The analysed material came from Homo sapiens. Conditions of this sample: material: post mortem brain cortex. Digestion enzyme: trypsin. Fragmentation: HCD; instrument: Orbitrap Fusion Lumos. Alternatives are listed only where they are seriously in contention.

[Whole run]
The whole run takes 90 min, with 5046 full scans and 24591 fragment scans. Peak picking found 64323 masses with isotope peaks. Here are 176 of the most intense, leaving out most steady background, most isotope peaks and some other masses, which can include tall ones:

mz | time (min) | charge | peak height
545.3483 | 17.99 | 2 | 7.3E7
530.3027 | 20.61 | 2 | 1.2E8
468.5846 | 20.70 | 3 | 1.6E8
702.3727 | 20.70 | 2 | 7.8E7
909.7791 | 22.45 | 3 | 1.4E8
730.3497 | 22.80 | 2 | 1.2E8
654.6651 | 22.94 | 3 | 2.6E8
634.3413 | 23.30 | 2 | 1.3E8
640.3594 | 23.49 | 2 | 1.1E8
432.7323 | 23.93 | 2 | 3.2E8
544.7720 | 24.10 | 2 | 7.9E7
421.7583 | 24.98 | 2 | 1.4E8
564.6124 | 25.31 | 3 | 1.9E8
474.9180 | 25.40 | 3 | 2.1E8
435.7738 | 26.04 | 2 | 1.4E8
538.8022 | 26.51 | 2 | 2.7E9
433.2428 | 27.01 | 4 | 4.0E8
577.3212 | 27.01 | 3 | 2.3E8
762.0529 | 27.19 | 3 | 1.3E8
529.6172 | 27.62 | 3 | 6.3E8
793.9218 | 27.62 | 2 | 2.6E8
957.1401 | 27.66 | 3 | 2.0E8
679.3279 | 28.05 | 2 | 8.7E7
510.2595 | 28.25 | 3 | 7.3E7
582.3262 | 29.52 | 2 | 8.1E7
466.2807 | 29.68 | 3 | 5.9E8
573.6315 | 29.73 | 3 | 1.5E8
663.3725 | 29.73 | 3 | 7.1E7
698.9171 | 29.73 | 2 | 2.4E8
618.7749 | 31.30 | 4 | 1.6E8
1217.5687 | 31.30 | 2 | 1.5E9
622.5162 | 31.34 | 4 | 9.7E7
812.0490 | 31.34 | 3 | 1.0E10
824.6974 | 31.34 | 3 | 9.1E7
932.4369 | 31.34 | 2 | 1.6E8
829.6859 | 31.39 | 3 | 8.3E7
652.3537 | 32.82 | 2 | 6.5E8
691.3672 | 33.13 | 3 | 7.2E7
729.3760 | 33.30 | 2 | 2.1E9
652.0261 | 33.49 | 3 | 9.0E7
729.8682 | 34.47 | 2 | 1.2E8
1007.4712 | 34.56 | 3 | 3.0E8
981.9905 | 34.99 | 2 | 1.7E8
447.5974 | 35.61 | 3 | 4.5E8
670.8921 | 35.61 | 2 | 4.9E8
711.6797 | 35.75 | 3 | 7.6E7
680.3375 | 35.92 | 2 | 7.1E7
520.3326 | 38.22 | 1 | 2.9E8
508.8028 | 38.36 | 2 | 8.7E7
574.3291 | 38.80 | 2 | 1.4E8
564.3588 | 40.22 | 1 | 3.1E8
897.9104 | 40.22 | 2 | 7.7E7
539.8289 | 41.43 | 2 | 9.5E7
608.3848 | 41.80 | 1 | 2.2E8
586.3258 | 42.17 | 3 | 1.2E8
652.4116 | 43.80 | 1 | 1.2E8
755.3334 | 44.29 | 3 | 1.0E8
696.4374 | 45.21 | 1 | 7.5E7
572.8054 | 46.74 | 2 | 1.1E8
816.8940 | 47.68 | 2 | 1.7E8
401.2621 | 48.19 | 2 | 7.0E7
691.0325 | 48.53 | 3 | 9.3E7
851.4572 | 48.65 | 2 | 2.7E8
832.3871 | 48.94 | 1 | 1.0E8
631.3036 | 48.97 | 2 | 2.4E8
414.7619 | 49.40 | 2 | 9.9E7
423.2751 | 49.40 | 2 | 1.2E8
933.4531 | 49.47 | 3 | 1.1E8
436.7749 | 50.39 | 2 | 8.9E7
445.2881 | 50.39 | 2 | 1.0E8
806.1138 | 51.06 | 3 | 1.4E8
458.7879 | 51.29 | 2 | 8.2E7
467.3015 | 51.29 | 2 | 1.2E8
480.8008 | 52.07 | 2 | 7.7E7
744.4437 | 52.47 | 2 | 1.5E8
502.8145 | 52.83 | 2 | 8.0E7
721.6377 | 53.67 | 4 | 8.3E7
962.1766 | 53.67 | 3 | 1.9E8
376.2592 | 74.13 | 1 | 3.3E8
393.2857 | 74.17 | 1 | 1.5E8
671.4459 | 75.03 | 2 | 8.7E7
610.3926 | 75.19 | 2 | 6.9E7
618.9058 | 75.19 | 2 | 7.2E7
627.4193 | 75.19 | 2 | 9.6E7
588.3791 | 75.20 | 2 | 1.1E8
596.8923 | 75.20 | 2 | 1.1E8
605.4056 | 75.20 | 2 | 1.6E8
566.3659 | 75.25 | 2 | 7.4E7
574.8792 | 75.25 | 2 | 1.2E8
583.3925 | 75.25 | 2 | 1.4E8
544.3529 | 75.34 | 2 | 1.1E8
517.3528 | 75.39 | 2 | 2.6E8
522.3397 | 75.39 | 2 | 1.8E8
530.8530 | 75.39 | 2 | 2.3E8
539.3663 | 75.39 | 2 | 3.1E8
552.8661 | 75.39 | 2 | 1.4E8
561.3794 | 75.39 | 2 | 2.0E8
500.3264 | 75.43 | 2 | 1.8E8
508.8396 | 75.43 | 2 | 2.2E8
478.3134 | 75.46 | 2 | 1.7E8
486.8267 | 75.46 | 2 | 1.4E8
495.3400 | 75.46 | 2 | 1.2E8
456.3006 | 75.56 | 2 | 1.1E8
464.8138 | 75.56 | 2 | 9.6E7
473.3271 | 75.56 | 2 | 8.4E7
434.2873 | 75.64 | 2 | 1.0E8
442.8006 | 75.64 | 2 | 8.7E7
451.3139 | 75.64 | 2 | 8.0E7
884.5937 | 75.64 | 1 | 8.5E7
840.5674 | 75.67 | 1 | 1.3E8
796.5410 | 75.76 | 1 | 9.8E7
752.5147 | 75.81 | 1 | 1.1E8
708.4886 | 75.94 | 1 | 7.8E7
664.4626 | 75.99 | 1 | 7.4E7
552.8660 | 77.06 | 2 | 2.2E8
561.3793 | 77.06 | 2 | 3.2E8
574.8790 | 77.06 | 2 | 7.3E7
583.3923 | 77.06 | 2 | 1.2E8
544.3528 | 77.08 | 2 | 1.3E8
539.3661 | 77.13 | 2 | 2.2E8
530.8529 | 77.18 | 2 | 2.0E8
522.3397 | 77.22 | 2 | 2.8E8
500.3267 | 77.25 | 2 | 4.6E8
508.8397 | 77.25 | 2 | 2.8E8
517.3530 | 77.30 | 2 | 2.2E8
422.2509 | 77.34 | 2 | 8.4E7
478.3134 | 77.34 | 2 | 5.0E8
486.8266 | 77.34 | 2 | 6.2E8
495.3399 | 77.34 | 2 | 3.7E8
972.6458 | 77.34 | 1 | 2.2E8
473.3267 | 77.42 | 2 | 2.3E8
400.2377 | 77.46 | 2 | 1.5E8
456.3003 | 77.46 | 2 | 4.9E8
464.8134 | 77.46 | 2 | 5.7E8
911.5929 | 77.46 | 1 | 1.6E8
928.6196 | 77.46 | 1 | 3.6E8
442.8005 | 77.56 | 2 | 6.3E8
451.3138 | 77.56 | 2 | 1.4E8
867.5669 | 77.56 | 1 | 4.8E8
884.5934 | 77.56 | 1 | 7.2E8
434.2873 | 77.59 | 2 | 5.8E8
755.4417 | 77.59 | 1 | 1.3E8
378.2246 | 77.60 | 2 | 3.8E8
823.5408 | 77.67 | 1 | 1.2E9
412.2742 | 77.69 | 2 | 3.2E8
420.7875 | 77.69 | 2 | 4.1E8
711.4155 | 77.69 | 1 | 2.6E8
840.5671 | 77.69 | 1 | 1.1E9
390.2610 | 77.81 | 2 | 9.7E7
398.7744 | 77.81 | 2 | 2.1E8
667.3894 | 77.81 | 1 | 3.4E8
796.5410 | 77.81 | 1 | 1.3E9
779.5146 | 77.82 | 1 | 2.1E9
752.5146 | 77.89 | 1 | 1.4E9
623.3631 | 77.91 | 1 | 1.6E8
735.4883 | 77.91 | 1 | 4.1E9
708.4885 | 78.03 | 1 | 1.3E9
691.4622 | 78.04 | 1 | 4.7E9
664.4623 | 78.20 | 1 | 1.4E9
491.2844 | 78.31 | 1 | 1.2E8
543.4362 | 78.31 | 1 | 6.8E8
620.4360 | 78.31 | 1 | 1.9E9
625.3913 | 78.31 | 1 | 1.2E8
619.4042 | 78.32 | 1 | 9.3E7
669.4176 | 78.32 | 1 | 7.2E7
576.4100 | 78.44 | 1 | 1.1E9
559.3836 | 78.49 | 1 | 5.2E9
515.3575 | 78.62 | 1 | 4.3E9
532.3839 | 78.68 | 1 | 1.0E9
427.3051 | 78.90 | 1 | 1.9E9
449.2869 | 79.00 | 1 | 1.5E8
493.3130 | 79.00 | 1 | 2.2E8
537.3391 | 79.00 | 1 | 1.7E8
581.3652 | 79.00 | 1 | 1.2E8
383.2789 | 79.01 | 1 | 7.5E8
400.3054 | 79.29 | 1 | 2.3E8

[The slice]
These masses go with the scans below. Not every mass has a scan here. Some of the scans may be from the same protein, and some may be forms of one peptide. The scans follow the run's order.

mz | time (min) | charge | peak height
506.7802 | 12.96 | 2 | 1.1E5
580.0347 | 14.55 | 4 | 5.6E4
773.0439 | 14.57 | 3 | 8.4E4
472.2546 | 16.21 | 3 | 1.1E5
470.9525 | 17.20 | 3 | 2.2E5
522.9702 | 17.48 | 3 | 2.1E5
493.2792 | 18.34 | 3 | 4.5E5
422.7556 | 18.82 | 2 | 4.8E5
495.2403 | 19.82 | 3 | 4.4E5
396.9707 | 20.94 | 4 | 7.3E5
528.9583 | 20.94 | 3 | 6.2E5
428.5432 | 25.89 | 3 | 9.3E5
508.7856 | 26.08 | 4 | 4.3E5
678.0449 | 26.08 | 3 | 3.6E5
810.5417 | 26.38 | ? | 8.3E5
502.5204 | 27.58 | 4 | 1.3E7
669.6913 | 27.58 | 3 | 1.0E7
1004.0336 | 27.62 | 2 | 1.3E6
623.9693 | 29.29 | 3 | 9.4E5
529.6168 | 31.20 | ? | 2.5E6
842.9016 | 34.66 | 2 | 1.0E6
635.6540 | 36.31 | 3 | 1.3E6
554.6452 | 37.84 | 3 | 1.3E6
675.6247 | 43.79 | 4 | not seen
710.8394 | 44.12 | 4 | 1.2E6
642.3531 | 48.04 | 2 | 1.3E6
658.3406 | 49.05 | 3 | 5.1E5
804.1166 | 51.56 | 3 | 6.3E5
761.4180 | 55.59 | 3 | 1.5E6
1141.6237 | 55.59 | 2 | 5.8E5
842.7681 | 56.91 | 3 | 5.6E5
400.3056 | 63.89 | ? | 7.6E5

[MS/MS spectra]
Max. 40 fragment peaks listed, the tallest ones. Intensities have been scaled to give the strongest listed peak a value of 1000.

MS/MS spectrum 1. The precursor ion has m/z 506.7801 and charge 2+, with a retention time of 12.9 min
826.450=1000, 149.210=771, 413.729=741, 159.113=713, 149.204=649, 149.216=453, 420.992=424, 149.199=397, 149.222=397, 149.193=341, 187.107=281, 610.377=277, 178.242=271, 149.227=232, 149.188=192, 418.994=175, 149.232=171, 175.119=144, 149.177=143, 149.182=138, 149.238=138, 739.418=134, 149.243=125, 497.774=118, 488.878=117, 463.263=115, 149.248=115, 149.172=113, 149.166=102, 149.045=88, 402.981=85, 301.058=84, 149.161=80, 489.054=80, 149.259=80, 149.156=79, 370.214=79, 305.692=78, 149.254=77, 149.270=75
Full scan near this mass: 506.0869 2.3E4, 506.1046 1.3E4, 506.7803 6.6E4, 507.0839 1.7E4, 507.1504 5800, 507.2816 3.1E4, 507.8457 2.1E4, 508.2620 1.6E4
Fragment annotation:
175.12	y1 +R
610.38	y5
305.69	y5++
739.42	y6 +E
370.21	y6++
826.45	y7 +S
413.73	y7++
463.26	y8++ +V
187.11	b2 +SV
159.11	a2
497.77	p-H2O++
Shortlist:
1. SVSEGHLKR 99%
From: Glial fibrillary acidic protein (GFAP, P14136)

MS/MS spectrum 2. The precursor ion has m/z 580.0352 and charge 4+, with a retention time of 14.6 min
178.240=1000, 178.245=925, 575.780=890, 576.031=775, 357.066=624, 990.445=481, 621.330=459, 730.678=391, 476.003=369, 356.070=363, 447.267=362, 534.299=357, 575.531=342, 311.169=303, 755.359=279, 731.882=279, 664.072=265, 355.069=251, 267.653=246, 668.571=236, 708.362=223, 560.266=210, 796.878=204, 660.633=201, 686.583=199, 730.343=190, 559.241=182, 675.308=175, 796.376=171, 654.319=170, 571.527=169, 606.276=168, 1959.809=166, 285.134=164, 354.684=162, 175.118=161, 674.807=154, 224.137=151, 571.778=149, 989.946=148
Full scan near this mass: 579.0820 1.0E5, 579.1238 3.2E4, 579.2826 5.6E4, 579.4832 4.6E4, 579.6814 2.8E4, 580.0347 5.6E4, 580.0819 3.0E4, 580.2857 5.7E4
Fragment annotation:
175.12	y1 +R
447.27	y4 +GSK
224.14	y4++
534.30	y5 +S
267.65	y5++
621.33	y6 +S
311.17	y6++
708.36	y7 +S
354.68	y7++
606.28	y12++
674.81	y13++ +H
989.95	y19++
730.34	y21+++ +PL
796.38	b15-H2O++
575.53	p-H2O++++
575.78	p-NH3++++
576.03	p-NH3++++ M+1
675.31	y13++ M+1
730.68	y21+++ M+1
796.88	b15-H2O++ M+1
Shortlist:
1. KPLTTSGFHHSEEGTSSSGSKR 90%
From: Centrosomal protein of 170 kDa (CEP170, Q5SW79)

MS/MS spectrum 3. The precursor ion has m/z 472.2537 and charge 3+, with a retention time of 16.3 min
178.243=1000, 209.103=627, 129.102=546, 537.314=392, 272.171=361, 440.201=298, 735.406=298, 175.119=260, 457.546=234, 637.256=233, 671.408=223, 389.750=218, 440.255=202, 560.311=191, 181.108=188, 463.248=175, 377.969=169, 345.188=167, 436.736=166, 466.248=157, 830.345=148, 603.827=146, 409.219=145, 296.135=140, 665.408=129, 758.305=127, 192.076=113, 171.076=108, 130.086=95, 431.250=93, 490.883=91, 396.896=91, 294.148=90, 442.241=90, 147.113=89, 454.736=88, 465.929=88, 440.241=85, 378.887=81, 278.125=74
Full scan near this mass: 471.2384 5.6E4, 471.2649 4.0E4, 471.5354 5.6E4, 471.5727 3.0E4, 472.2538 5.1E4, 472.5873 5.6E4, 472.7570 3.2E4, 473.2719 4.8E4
Fragment annotation:
175.12	y1 +R
409.22	y3 +AY
537.31	y4 +K
665.41	y5 +K
389.75	y6++ +I
560.31	y9++ +PED
603.83	y10++ +S
209.10	b2 +HA
296.14	b3 +S
637.26	b6 +PED
278.13	b3-H2O
181.11	a2
466.25	p-H2O+++
Shortlist:
1. HASPEDIKKAYR 99%
From: DnaJ homolog subfamily B member 6 (DNAJB6, O75190)

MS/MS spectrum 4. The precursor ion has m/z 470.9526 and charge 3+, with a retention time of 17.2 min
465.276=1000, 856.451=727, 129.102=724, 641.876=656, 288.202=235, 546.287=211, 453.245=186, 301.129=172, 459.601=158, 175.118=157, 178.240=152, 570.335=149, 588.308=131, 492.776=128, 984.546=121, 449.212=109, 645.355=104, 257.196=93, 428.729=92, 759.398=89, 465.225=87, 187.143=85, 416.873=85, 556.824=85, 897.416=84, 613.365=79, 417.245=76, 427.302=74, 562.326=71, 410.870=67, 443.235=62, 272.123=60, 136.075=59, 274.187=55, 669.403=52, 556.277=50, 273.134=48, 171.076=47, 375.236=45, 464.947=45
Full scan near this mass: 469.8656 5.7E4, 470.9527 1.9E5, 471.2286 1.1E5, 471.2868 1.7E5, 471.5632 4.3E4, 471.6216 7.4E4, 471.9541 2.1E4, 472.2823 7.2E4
Fragment annotation:
175.12	y1 +R
288.20	y2 +I
417.25	y3 +E
546.29	y4 +E
645.36	y5 +V
759.40	y6 +N
856.45	y7 +P
428.73	y7++
984.55	y8 +K
492.78	y8++
556.82	y9++ +K
613.37	y10++ +L
641.88	y11++ +G
427.30	b4
562.33	b10++
375.24	b7-NH3++
464.95	p-H2O+++
465.28	p-NH3+++
257.20	int KK
Shortlist:
1. KGLKKPNVEEIR 99%
From: Rho GTPase-activating protein 39 (ARHGAP39, Q9C0H5)

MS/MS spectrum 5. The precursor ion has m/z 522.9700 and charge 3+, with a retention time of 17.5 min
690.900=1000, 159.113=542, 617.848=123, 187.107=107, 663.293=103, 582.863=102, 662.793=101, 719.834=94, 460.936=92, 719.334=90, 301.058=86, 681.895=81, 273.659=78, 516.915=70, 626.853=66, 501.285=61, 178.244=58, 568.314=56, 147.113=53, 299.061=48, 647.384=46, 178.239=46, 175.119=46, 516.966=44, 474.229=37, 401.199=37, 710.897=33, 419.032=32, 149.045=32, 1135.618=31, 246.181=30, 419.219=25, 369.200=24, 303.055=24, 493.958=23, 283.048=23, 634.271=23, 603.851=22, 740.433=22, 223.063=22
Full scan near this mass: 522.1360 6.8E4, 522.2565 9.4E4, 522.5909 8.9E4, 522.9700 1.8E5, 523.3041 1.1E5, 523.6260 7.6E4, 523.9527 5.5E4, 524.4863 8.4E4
Compared with scan 1, the neutral mass is about 554.34 Da heavier. The peaks in common include scan 1's b2. Moved by the same mass, divided by the ion's charge: that scan's y5++ to 582.86 (y10++ here), y6++ to 647.38 (y11++ here), y7++ to 690.90 (y12++ here), y8++ to 740.43 (y13++ here).
Fragment annotation:
147.11	y1 +K
246.18	y2 +V
582.86	y10++
647.38	y11++ +E
690.90	y12++ +S
460.94	y12+++
740.43	y13++ +V
493.96	y13+++
187.11	b2 +SV
710.90	b13++
681.90	y12-H2O++
159.11	a2
516.97	p-H2O+++
Shortlist:
1. SVSEGHLKRN[Deamidated]IVVK 80%
2. something else 20%
From: Glial fibrillary acidic protein (GFAP, P14136), if the peptide is right

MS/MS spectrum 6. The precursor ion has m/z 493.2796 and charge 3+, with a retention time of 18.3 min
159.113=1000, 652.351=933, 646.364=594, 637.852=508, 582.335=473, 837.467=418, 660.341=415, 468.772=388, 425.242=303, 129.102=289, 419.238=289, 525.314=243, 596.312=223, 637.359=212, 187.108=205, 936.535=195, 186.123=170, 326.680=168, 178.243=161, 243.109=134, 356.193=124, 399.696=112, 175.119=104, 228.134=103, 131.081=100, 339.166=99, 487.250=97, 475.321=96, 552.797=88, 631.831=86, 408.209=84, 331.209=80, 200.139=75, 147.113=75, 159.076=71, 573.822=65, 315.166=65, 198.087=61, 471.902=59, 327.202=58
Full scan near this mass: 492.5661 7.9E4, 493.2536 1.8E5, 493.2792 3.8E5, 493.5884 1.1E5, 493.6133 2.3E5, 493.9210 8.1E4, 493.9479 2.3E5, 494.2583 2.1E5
Fragment annotation:
175.12	y1 +R
331.21	y3 +GV
652.35	y6 +PSH
326.68	y6++
837.47	y8 +GK
419.24	y8++
936.54	y9 +V
468.77	y9++
525.31	y10++ +L
582.34	y11++ +N
646.36	y12++ +Q
187.11	b2 +SV
315.17	b3 +Q
573.82	y11-NH3++
637.36	y12-H2O++
637.85	y12-NH3++
159.11	a2
186.12	int GK
200.14	int VQ-CO
228.13	int VQ
243.11	int QN
327.20	int NLV
356.19	int QNL
Shortlist:
1. SVQNLVGKPSHGVR 99%
From: Leucine-rich repeat-containing protein 7 (LRRC7, Q96NW7)

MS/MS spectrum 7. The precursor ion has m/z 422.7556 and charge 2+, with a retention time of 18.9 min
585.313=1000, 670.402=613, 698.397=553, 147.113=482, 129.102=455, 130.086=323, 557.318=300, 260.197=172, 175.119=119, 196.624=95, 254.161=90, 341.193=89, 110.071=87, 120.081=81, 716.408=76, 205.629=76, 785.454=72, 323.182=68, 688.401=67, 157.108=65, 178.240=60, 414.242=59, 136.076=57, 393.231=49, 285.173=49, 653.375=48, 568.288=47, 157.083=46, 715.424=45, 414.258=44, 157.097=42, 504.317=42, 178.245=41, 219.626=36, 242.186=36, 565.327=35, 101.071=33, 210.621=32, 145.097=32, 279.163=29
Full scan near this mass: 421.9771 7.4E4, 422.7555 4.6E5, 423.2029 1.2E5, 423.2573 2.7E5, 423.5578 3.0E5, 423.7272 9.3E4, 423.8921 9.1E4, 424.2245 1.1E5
Fragment annotation:
147.11	y1 +K
260.20	y2 +L
504.32	y4 +PF
688.40	y6 +PS
254.16	b2 +RP
341.19	b3 +S
219.63	b4++ +P
585.31	b5 +F
698.40	b6 +L
129.10	y1-H2O
130.09	y1-NH3
242.19	y2-H2O
323.18	b3-H2O
210.62	b4-H2O++
568.29	b5-NH3
557.32	a5
670.40	a6
414.24	p-NH3++
120.08	imm(F)
Shortlist:
1. RPSPFLK 99%
From: Rho GTPase-activating protein 39 (ARHGAP39, Q9C0H5)

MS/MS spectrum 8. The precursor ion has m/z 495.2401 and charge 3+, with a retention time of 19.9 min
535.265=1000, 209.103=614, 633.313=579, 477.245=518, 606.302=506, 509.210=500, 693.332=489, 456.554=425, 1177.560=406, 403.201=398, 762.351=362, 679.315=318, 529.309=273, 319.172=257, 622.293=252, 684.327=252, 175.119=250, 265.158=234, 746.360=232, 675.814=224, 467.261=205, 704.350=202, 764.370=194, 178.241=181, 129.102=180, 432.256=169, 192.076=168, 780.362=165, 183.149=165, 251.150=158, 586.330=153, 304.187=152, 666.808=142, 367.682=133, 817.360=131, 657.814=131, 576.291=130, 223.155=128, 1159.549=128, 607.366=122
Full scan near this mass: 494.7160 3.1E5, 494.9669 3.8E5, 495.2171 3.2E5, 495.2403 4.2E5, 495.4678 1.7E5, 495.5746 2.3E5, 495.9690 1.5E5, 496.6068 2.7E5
Fragment annotation: none made
Shortlist: unassigned

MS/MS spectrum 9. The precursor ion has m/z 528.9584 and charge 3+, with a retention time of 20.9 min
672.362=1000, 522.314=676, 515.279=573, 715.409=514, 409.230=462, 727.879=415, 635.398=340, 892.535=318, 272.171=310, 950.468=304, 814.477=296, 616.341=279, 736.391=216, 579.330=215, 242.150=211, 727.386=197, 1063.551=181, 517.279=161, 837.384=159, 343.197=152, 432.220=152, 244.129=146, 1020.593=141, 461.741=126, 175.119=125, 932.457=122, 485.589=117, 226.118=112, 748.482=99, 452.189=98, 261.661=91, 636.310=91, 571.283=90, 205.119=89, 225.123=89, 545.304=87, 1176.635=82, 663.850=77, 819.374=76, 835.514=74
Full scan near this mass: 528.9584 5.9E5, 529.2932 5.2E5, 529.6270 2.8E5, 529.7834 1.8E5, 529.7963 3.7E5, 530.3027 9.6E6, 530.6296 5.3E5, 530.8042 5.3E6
Fragment annotation:
175.12	y1 +R
272.17	y2 +P
409.23	y3 +H
205.12	y3++
522.31	y4 +I
261.66	y4++
635.40	y5 +I
748.48	y6 +L
835.51	y7 +S
892.54	y8 +G
1020.59	y9 +Q
579.33	y10++ +H
672.36	y12++ +GE
736.39	y13++ +Q
242.15	b2 +LQ
837.38	b8
950.47	b9 +L
1063.55	b10 +I
1176.64	b11 +I
663.85	y12-NH3++
727.39	y13-H2O++
727.88	y13-NH3++
225.12	b2-NH3
819.37	b8-H2O
932.46	b9-H2O
452.19	int QGEH
Shortlist:
1. LQGEHQGSLIIHPR 99%
From: Protein-tyrosine kinase 2-beta (PTK2B, Q14289)
Probable co-eluting peptide: DKVVALAEGR [z=2] - b2 244.13, b3 343.20, y4 432.22, y5 545.30, y6 616.34, y7 715.41, y8 814.48

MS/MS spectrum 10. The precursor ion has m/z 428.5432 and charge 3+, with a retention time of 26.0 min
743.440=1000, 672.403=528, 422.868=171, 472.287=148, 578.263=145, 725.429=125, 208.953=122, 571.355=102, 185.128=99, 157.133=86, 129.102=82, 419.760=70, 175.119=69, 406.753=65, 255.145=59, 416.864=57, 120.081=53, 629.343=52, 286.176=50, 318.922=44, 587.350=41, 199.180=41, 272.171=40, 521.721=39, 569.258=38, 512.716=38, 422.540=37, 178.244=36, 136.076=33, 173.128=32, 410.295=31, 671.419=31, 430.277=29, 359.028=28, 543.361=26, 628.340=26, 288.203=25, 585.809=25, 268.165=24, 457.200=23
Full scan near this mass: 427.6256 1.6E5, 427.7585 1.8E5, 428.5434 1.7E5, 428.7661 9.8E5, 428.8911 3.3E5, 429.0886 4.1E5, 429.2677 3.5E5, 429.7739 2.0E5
Fragment annotation:
175.12	y1 +R
288.20	y2 +I
457.20	y7++
521.72	y8++ +E
578.26	y9++ +I
286.18	b5++
512.72	y8-H2O++
569.26	y9-H2O++
422.54	p-H2O+++
422.87	p-NH3+++
Shortlist:
1. KIESLEEEIR with a calcium ion in place of two protons (+37.947 Da); the site is not settled 70%
2. something else 30%
From: Glial fibrillary acidic protein (GFAP, P14136), if the peptide is right

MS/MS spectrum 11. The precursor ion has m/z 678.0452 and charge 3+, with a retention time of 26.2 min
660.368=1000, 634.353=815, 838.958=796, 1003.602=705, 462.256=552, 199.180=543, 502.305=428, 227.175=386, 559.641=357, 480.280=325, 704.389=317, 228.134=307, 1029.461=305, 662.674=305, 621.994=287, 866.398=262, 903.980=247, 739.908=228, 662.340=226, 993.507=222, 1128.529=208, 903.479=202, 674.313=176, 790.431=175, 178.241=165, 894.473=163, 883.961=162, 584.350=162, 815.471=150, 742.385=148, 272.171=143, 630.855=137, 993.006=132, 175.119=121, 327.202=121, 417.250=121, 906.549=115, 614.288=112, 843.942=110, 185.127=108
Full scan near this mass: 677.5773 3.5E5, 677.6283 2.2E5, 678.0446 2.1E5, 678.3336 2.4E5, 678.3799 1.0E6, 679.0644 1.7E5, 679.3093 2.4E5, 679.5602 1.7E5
Fragment annotation:
584.35	y5
906.55	y8 +PPK
1003.60	y9 +P
502.31	y9++
630.86	y11++ +QE
704.39	y12++ +F
739.91	y13++ +A
790.43	y14++ +T
838.96	y15++ +P
559.64	y15+++
903.48	y16++ +E
227.18	b2 +IL
894.47	y16-H2O++
199.18	a2
674.31	int PTAFQE
903.98	y16++ M+1
Shortlist:
1. ILEPTAFQEPPPKPSRPK 99%
From: Protein-tyrosine kinase 2-beta (PTK2B, Q14289)
Probable co-eluting peptide: INVYYNEAAGNK [z=2] - b2 228.13, b3 327.20, y8 866.40, y9 1029.46, y10 1128.53

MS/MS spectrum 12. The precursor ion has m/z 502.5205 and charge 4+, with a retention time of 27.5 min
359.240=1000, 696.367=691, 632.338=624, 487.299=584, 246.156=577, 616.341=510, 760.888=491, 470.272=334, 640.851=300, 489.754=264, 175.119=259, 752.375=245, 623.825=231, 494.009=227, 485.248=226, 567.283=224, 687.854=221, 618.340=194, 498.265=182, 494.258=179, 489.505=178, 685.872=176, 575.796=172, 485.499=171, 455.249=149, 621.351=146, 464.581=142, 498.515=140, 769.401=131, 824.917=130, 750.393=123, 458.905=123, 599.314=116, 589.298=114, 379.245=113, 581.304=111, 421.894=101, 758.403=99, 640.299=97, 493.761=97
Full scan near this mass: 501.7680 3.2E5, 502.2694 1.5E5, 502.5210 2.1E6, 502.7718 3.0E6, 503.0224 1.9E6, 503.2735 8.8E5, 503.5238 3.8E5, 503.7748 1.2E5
Fragment annotation:
175.12	y1 +R
246.16	y2 +A
359.24	y3 +L
487.30	y4 +Q
616.34	y5 +E
493.76	y8++ +ELQ
621.35	y10++ +VR
685.87	y11++ +E
750.39	y12++ +E
589.30	y14+++ +HE
379.25	b3 +KIH
575.80	b9++
632.34	b10++ +L
421.89	b10+++
696.37	b11++ +Q
464.58	b11+++
760.89	b12++ +E
824.92	b13++ +Q
470.27	y4-NH3
599.31	y5-NH3
485.25	y8-NH3++
567.28	b9-NH3++
623.83	b10-NH3++
687.85	b11-NH3++
752.38	b12-NH3++
498.27	p-NH3++++
498.52	p-NH3++++ M+1
Shortlist:
1. KIHEEEVRELQEQLAR 99%
From: Glial fibrillary acidic protein (GFAP, P14136)

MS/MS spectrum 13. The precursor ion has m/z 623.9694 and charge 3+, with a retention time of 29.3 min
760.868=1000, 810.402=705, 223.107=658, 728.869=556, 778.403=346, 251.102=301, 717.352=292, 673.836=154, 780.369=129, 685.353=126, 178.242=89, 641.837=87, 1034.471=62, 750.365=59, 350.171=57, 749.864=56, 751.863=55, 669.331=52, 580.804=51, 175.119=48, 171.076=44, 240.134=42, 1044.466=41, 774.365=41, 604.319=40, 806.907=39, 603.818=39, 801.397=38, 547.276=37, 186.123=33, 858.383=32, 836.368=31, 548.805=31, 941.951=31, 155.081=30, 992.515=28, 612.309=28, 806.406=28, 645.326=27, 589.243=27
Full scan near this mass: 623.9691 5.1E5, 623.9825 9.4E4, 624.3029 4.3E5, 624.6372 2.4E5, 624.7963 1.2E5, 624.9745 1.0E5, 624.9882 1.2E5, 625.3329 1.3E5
Fragment annotation:
175.12	y1 +R
580.80	y11++
645.33	y12++ +E
673.84	y13++ +G
717.35	y14++ +S
760.87	y15++ +S
810.40	y16++ +V
251.10	b2 +SY
350.17	b3 +V
548.81	y11-CH4SO++
641.84	y13-CH4SO++
685.35	y14-CH4SO++
728.87	y15-CH4SO++
751.86	y15-H2O++
778.40	y16-CH4SO++
801.40	y16-H2O++
223.11	a2
155.08	int PG
Shortlist:
1. SYVSSGEMM[Oxidation]VGGLAPGRR 60%
2. SYVSSGEM[Oxidation]MVGGLAPGRR 30%
Positional isomers that this scan does not fully resolve.
From: Glial fibrillary acidic protein (GFAP, P14136)

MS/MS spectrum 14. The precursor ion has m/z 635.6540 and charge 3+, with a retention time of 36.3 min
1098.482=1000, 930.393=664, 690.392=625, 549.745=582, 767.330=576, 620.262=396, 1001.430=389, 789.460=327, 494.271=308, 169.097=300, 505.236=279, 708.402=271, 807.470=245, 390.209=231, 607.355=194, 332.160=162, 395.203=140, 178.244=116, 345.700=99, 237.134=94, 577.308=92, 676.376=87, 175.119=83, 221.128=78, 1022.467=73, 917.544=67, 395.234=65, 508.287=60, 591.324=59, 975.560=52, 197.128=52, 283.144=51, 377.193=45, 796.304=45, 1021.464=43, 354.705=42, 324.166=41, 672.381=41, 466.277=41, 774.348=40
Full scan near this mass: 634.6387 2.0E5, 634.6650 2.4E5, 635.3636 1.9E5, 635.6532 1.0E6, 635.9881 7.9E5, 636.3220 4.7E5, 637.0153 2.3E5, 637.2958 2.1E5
Fragment annotation:
175.12	y1 +R
390.21	y3 +SQ
505.24	y4 +D
620.26	y5 +N[Deamidated]
767.33	y6 +F
930.39	y7 +Y
1001.43	y8 +A
1098.48	y9 +P
549.75	y9++
237.13	b2 +VH
324.17	b3 +S
395.20	b4 +A
494.27	b5 +V
607.36	b6 +I
708.40	b7 +T
354.71	b7++
807.47	b8 +V
975.56	b10 +PA
377.19	b4-H2O
690.39	b7-H2O
345.70	b7-H2O++
789.46	b8-H2O
395.23	b8-H2O++
466.28	a5
169.10	int PA
197.13	int VP
332.16	int PAY
Shortlist:
1. VHSAVITVPAYFN[Deamidated]DSQR 99%
From: Heat shock-related 70 kDa protein 2 (HSPA2, P54652)

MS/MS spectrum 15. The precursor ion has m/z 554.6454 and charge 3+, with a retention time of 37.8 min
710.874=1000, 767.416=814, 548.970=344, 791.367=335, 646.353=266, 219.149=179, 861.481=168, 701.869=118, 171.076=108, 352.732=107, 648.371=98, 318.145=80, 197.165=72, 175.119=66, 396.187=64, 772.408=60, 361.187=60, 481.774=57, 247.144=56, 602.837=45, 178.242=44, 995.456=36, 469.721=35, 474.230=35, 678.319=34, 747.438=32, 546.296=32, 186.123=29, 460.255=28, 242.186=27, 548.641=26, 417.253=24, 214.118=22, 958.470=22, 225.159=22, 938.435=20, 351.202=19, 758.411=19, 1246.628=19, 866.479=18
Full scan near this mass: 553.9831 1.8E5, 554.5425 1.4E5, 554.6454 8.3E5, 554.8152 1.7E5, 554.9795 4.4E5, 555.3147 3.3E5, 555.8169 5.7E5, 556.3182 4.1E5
Fragment annotation:
175.12	y1 +R
352.73	y5++
417.25	y6++ +E
481.77	y7++ +E
546.30	y8++ +E
602.84	y9++ +L
646.35	y10++ +S
710.87	y11++ +E
767.42	y12++ +I
242.19	b2 +KI
958.47	b8
701.87	y11-H2O++
758.41	y12-H2O++
225.16	b2-NH3
548.64	p-H2O+++
548.97	p-NH3+++
Shortlist:
1. KIESLEEEIRFLR 99%
From: Glial fibrillary acidic protein (GFAP, P14136)
Probable co-eluting peptide: FVNVVPTFGK [z=2] - b2 247.14, y3 351.20, b3 361.19, b4 460.26, y6 648.37, y7 747.44, y8 861.48

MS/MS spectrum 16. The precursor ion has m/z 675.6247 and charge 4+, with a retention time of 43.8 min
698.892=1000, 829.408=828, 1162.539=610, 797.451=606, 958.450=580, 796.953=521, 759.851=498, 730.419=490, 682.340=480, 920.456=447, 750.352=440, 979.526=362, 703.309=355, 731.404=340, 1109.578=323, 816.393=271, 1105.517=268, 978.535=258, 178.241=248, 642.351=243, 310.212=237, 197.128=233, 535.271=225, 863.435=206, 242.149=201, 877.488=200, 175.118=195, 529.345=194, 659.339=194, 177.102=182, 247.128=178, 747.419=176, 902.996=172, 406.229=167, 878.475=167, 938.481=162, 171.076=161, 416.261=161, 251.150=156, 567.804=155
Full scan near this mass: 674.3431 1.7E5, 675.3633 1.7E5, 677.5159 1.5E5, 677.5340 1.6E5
Fragment annotation:
175.12	y1 +R
416.26	y3 +QI
529.35	y4 +L
731.40	y6 +SN[Deamidated]
878.48	y7 +F
979.53	y8 +T
642.35	b11++
698.89	b12++ +I
747.42	b13++ +P
796.95	b14++ +V
903.00	b16-NH3++
310.21	int IPV
797.45	b14++ M+1
Shortlist:
1. KLLEGEENRITIPVQTFSN[Deamidated]LQIR 40%
2. KLLEGEENRITIPVQ[Deamidated]TFSNLQIR 30%
3. KLLEGEENRITIPVQTFSNLQIR as its M+1 isotope 15%
From: Glial fibrillary acidic protein (GFAP, P14136)

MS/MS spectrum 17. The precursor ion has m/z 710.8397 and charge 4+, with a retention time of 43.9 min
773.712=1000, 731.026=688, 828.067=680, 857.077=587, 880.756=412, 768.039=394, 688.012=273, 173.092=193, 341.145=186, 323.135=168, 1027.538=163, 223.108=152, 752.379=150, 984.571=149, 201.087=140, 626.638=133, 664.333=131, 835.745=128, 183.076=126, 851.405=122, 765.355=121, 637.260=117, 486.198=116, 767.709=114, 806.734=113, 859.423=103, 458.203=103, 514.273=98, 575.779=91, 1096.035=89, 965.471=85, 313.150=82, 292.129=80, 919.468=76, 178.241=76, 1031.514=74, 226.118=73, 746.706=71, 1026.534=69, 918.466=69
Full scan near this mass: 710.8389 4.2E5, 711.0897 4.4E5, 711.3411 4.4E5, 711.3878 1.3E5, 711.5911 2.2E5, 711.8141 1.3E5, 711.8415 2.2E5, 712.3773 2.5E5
Fragment annotation:
637.26	y5
765.36	y6 +K
965.47	y8 +SL
575.78	y10++ +GQ
626.64	y16+++
664.33	y17+++ +L
1031.51	y18++ +A
688.01	y18+++
1096.04	y19++ +E
731.03	y19+++
828.07	y21+++ +YQ
857.08	y22+++ +S
880.76	y23+++ +A
201.09	b2 +EA
773.71	b21+++
183.08	b2-H2O
341.15	b4-H2O
173.09	a2
292.13	int YQ
Shortlist:
1. EAASYQEALARLEEEGQSLKDEM[Oxidation]AR 99%
From: Glial fibrillary acidic protein (GFAP, P14136)

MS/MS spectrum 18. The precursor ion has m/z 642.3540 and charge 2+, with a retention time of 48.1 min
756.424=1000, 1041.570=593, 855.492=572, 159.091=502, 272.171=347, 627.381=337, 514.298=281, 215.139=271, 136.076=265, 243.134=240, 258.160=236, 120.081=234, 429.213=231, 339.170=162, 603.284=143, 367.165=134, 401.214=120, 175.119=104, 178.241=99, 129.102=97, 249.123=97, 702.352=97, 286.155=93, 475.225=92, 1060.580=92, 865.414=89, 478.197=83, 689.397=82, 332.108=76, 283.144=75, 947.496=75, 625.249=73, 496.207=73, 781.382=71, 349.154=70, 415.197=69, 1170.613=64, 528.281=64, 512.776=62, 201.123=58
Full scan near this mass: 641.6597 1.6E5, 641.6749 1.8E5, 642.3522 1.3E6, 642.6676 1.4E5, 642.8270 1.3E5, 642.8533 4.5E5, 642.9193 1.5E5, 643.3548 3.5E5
Fragment annotation:
175.12	y1 +R
272.17	y2 +P
401.21	y3 +E
514.30	y4 +I
627.38	y5 +I
756.42	y6 +E
855.49	y7 +V
1041.57	y8 +W
1170.61	y9 +E
243.13	b2 +LE
429.21	b3 +W
528.28	b4 +V
512.78	y8-NH3++
215.14	a2
258.16	int WV-CO
286.16	int WV
415.20	int EWV
159.09	imm(W)
Shortlist:
1. LEWVEIIEPR 99%
From: Rho GTPase-activating protein 39 (ARHGAP39, Q9C0H5)

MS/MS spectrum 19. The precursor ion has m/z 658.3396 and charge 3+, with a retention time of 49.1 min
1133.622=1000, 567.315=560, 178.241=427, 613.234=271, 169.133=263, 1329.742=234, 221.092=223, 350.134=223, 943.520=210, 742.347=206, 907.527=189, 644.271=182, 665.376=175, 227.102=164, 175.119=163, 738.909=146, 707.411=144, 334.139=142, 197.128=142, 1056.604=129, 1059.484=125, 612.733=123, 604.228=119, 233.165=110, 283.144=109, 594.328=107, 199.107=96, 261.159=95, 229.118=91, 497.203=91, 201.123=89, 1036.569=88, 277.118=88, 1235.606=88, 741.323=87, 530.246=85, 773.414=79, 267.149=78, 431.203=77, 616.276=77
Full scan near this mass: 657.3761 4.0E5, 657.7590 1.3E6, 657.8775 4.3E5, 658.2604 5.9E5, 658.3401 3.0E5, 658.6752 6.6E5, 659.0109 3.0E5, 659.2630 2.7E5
Fragment annotation:
594.33	y5
707.41	y6 +L
907.53	y8 +SI
1036.57	y9 +E
1133.62	y10 +P
567.32	y10++
1329.74	y12 +PV
665.38	y12++
738.91	y13++ +F
221.09	b2 +YG
350.13	b3 +E
497.20	b4 +F
644.27	b5 +F
741.32	b6 +P
616.28	a5
169.13	int PV-CO
197.13	int PV
199.11	int PE-CO
201.12	int SI
227.10	int PE
277.12	int EF
334.14	int GEF
Shortlist:
1. YGEFFPVPESILTSMKK 99%
From: Tryptophan--tRNA ligase, mitochondrial (WARS2, Q9UGM6)

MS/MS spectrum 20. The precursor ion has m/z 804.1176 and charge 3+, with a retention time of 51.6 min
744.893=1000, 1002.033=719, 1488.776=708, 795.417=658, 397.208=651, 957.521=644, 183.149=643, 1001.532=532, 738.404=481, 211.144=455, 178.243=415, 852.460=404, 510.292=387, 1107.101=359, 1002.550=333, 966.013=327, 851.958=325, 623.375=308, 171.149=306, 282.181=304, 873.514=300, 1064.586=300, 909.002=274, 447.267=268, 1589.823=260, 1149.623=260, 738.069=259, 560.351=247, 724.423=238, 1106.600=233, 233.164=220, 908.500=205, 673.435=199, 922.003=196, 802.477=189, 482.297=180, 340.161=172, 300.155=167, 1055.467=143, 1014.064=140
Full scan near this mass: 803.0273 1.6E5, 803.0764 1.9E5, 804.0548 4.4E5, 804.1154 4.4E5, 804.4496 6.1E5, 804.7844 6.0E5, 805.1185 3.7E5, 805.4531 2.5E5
Fragment annotation:
447.27	y4
560.35	y5 +L
673.44	y6 +L
802.48	y7 +E
873.51	y8 +A
1002.55	y9 +E
1149.62	y10 +F
1488.78	y13 +PNQ
744.89	y13++
1589.82	y14 +T
795.42	y14++
851.96	y15++ +I
908.50	y16++ +I
966.01	y17++ +D
1001.53	y18++ +A
1106.60	y20++ +PL
738.07	y20+++
171.15	a2
183.15	int PL-CO
211.14	int PL
282.18	int PLA
300.16	int LAD
340.16	int PNQ
397.21	int PLAD
510.29	int PLADI
623.38	int PLADII
738.40	y20+++ M+1
852.46	y15++ M+1
909.00	y16++ M+1
1002.03	y18++ M+1
1107.10	y20++ M+1
Shortlist:
1. VVPLADIITPNQFEAELLSGRK 99%
From: Pyridoxal kinase (PDXK, O00764)

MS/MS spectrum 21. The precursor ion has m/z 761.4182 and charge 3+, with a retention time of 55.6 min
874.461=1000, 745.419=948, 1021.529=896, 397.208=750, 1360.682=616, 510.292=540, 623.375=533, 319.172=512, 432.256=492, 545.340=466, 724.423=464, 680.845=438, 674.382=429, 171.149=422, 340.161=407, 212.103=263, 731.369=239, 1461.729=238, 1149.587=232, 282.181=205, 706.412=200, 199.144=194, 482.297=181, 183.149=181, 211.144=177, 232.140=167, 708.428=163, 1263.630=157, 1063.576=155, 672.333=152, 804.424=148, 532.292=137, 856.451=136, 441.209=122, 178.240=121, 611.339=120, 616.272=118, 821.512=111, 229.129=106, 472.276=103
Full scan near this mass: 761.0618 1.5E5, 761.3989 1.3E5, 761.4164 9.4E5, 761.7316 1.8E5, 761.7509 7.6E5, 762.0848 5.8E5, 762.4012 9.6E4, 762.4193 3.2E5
Relative to scan 20, this peptide measures about 128.10 Da lighter. Moved by the same mass: scan 20's y4 to 319.17 (y3 here), y5 to 432.26 (y4 here), y6 to 545.34 (y5 here), y7 to 674.38 (y6 here), y8 to 745.42 (y7 here).
Fragment annotation:
232.14	y2 +GR
319.17	y3 +S
432.26	y4 +L
545.34	y5 +L
674.38	y6 +E
745.42	y7 +A
874.46	y8 +E
1021.53	y9 +F
1149.59	y10 +Q
1263.63	y11 +N
1360.68	y12 +P
680.85	y12++
1461.73	y13 +T
731.37	y13++
199.14	b2 +VV
708.43	b7
821.51	b8 +I
856.45	y8-H2O
672.33	y12-NH3++
171.15	a2
183.15	int PL-CO
211.14	int PL
212.10	int PN
282.18	int PLA
340.16	int PNQ
397.21	int PLAD
441.21	int TPNQ
510.29	int PLADI
616.27	int PNQFE
623.38	int PLADII
Shortlist:
1. VVPLADIITPNQFEAELLSGR 99%
From: Pyridoxal kinase (PDXK, O00764)

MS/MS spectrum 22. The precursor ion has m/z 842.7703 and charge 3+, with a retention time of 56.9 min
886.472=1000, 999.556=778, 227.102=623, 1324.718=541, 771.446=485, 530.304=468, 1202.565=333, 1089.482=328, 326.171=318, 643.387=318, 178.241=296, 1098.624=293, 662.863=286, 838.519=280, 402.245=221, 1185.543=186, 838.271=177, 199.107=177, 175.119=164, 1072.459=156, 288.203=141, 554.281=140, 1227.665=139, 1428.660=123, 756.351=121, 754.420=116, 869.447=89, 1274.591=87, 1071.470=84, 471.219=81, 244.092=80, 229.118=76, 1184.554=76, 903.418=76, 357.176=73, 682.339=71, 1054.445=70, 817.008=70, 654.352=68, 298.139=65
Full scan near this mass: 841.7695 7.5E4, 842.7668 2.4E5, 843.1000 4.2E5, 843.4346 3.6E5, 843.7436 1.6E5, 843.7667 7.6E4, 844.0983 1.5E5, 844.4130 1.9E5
Fragment annotation:
175.12	y1 +R
288.20	y2 +L
402.25	y3 +N
530.30	y4 +Q
643.39	y5 +I
771.45	y6 +Q
886.47	y7 +D
999.56	y8 +L
1098.62	y9 +V
1227.67	y10 +E
1324.72	y11 +P
662.86	y11++
229.12	b2 +LD
756.35	b7
903.42	b8 +F
1089.48	b10 +GE
1202.57	b11 +L
1428.66	b13 +PE
754.42	y6-NH3
869.45	y7-NH3
654.35	y11-NH3++
1071.47	b10-H2O
1072.46	b10-NH3
1184.55	b11-H2O
1185.54	b11-NH3
199.11	int PE-CO
227.10	int PE
244.09	int NE
326.17	int PEV
357.18	int LDQ
554.28	int PEVLD
682.34	int PEVLDQ
Shortlist:
1. LDLGNNEFGELPEVLDQIQNLR 90%
From: Leucine-rich repeat-containing protein 7 (LRRC7, Q96NW7)

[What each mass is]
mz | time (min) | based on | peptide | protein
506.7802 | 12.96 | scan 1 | SVSEGHLKR | GFAP
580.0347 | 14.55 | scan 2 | KPLTTSGFHHSEEGTSSSGSKR | CEP170
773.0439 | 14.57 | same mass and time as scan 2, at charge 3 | KPLTTSGFHHSEEGTSSSGSKR | CEP170
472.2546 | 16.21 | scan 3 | HASPEDIKKAYR | DNAJB6
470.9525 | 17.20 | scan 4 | KGLKKPNVEEIR | ARHGAP39
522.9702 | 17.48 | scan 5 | SVSEGHLKRN[Deamidated]IVVK (uncertain) | GFAP, if the peptide is right
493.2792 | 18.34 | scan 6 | SVQNLVGKPSHGVR | LRRC7
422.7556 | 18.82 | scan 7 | RPSPFLK | ARHGAP39
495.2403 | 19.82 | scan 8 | no label | -
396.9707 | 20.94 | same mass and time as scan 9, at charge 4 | LQGEHQGSLIIHPR | PTK2B
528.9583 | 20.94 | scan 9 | LQGEHQGSLIIHPR | PTK2B
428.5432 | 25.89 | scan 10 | KIESLEEEIR and a calcium ion in place of two protons (+37.947 Da), position not fixed by the fragments (uncertain) | GFAP, if the peptide is right
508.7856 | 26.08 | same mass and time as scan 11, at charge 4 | ILEPTAFQEPPPKPSRPK | PTK2B
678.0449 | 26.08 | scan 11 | ILEPTAFQEPPPKPSRPK | PTK2B
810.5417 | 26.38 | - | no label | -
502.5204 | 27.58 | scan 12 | KIHEEEVRELQEQLAR | GFAP
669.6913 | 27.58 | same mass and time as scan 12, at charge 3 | KIHEEEVRELQEQLAR | GFAP
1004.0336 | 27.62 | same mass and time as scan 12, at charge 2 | KIHEEEVRELQEQLAR | GFAP
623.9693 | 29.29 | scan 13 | SYVSSGEMM[Oxidation]VGGLAPGRR (site uncertain) | GFAP
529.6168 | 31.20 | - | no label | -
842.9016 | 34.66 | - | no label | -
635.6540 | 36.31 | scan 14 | VHSAVITVPAYFN[Deamidated]DSQR | HSPA2
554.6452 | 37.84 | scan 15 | KIESLEEEIRFLR | GFAP
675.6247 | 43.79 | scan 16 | KLLEGEENRITIPVQTFSN[Deamidated]LQIR (modification uncertain) | GFAP
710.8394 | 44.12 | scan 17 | EAASYQEALARLEEEGQSLKDEM[Oxidation]AR | GFAP
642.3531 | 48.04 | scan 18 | LEWVEIIEPR | ARHGAP39
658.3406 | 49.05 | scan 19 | YGEFFPVPESILTSMKK | WARS2
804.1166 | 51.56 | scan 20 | VVPLADIITPNQFEAELLSGRK | PDXK
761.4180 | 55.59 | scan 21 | VVPLADIITPNQFEAELLSGR | PDXK
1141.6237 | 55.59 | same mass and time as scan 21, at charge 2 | VVPLADIITPNQFEAELLSGR | PDXK
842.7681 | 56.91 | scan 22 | LDLGNNEFGELPEVLDQIQNLR | LRRC7
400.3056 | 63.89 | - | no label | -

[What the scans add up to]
- Scans 1, 12, 13, 15, 16 and 17: 6 peptides of Glial fibrillary acidic protein (GFAP, P14136). These scans cover residues 13-30, 189-217, 320-344, 368-390 and 398-406 of its 432 residues. Scans 5 and 10 may belong here too.
- Scans 4, 7 and 18: 3 peptides of Rho GTPase-activating protein 39 (ARHGAP39, Q9C0H5). These scans cover residues 28-37, 271-277 and 865-876 of its 1083 residues.
- Scans 6 and 22: 2 peptides of Leucine-rich repeat-containing protein 7 (LRRC7, Q96NW7). These scans cover residues 189-210 and 582-595 of its 1537 residues.
- Scans 9 and 11: 2 peptides of Protein-tyrosine kinase 2-beta (PTK2B, Q14289). These scans cover residues 354-367 and 704-721 of its 1009 residues.
- Scans 20 and 21: 2 peptides of Pyridoxal kinase (PDXK, O00764). These scans cover residues 140-161 of its 312 residues.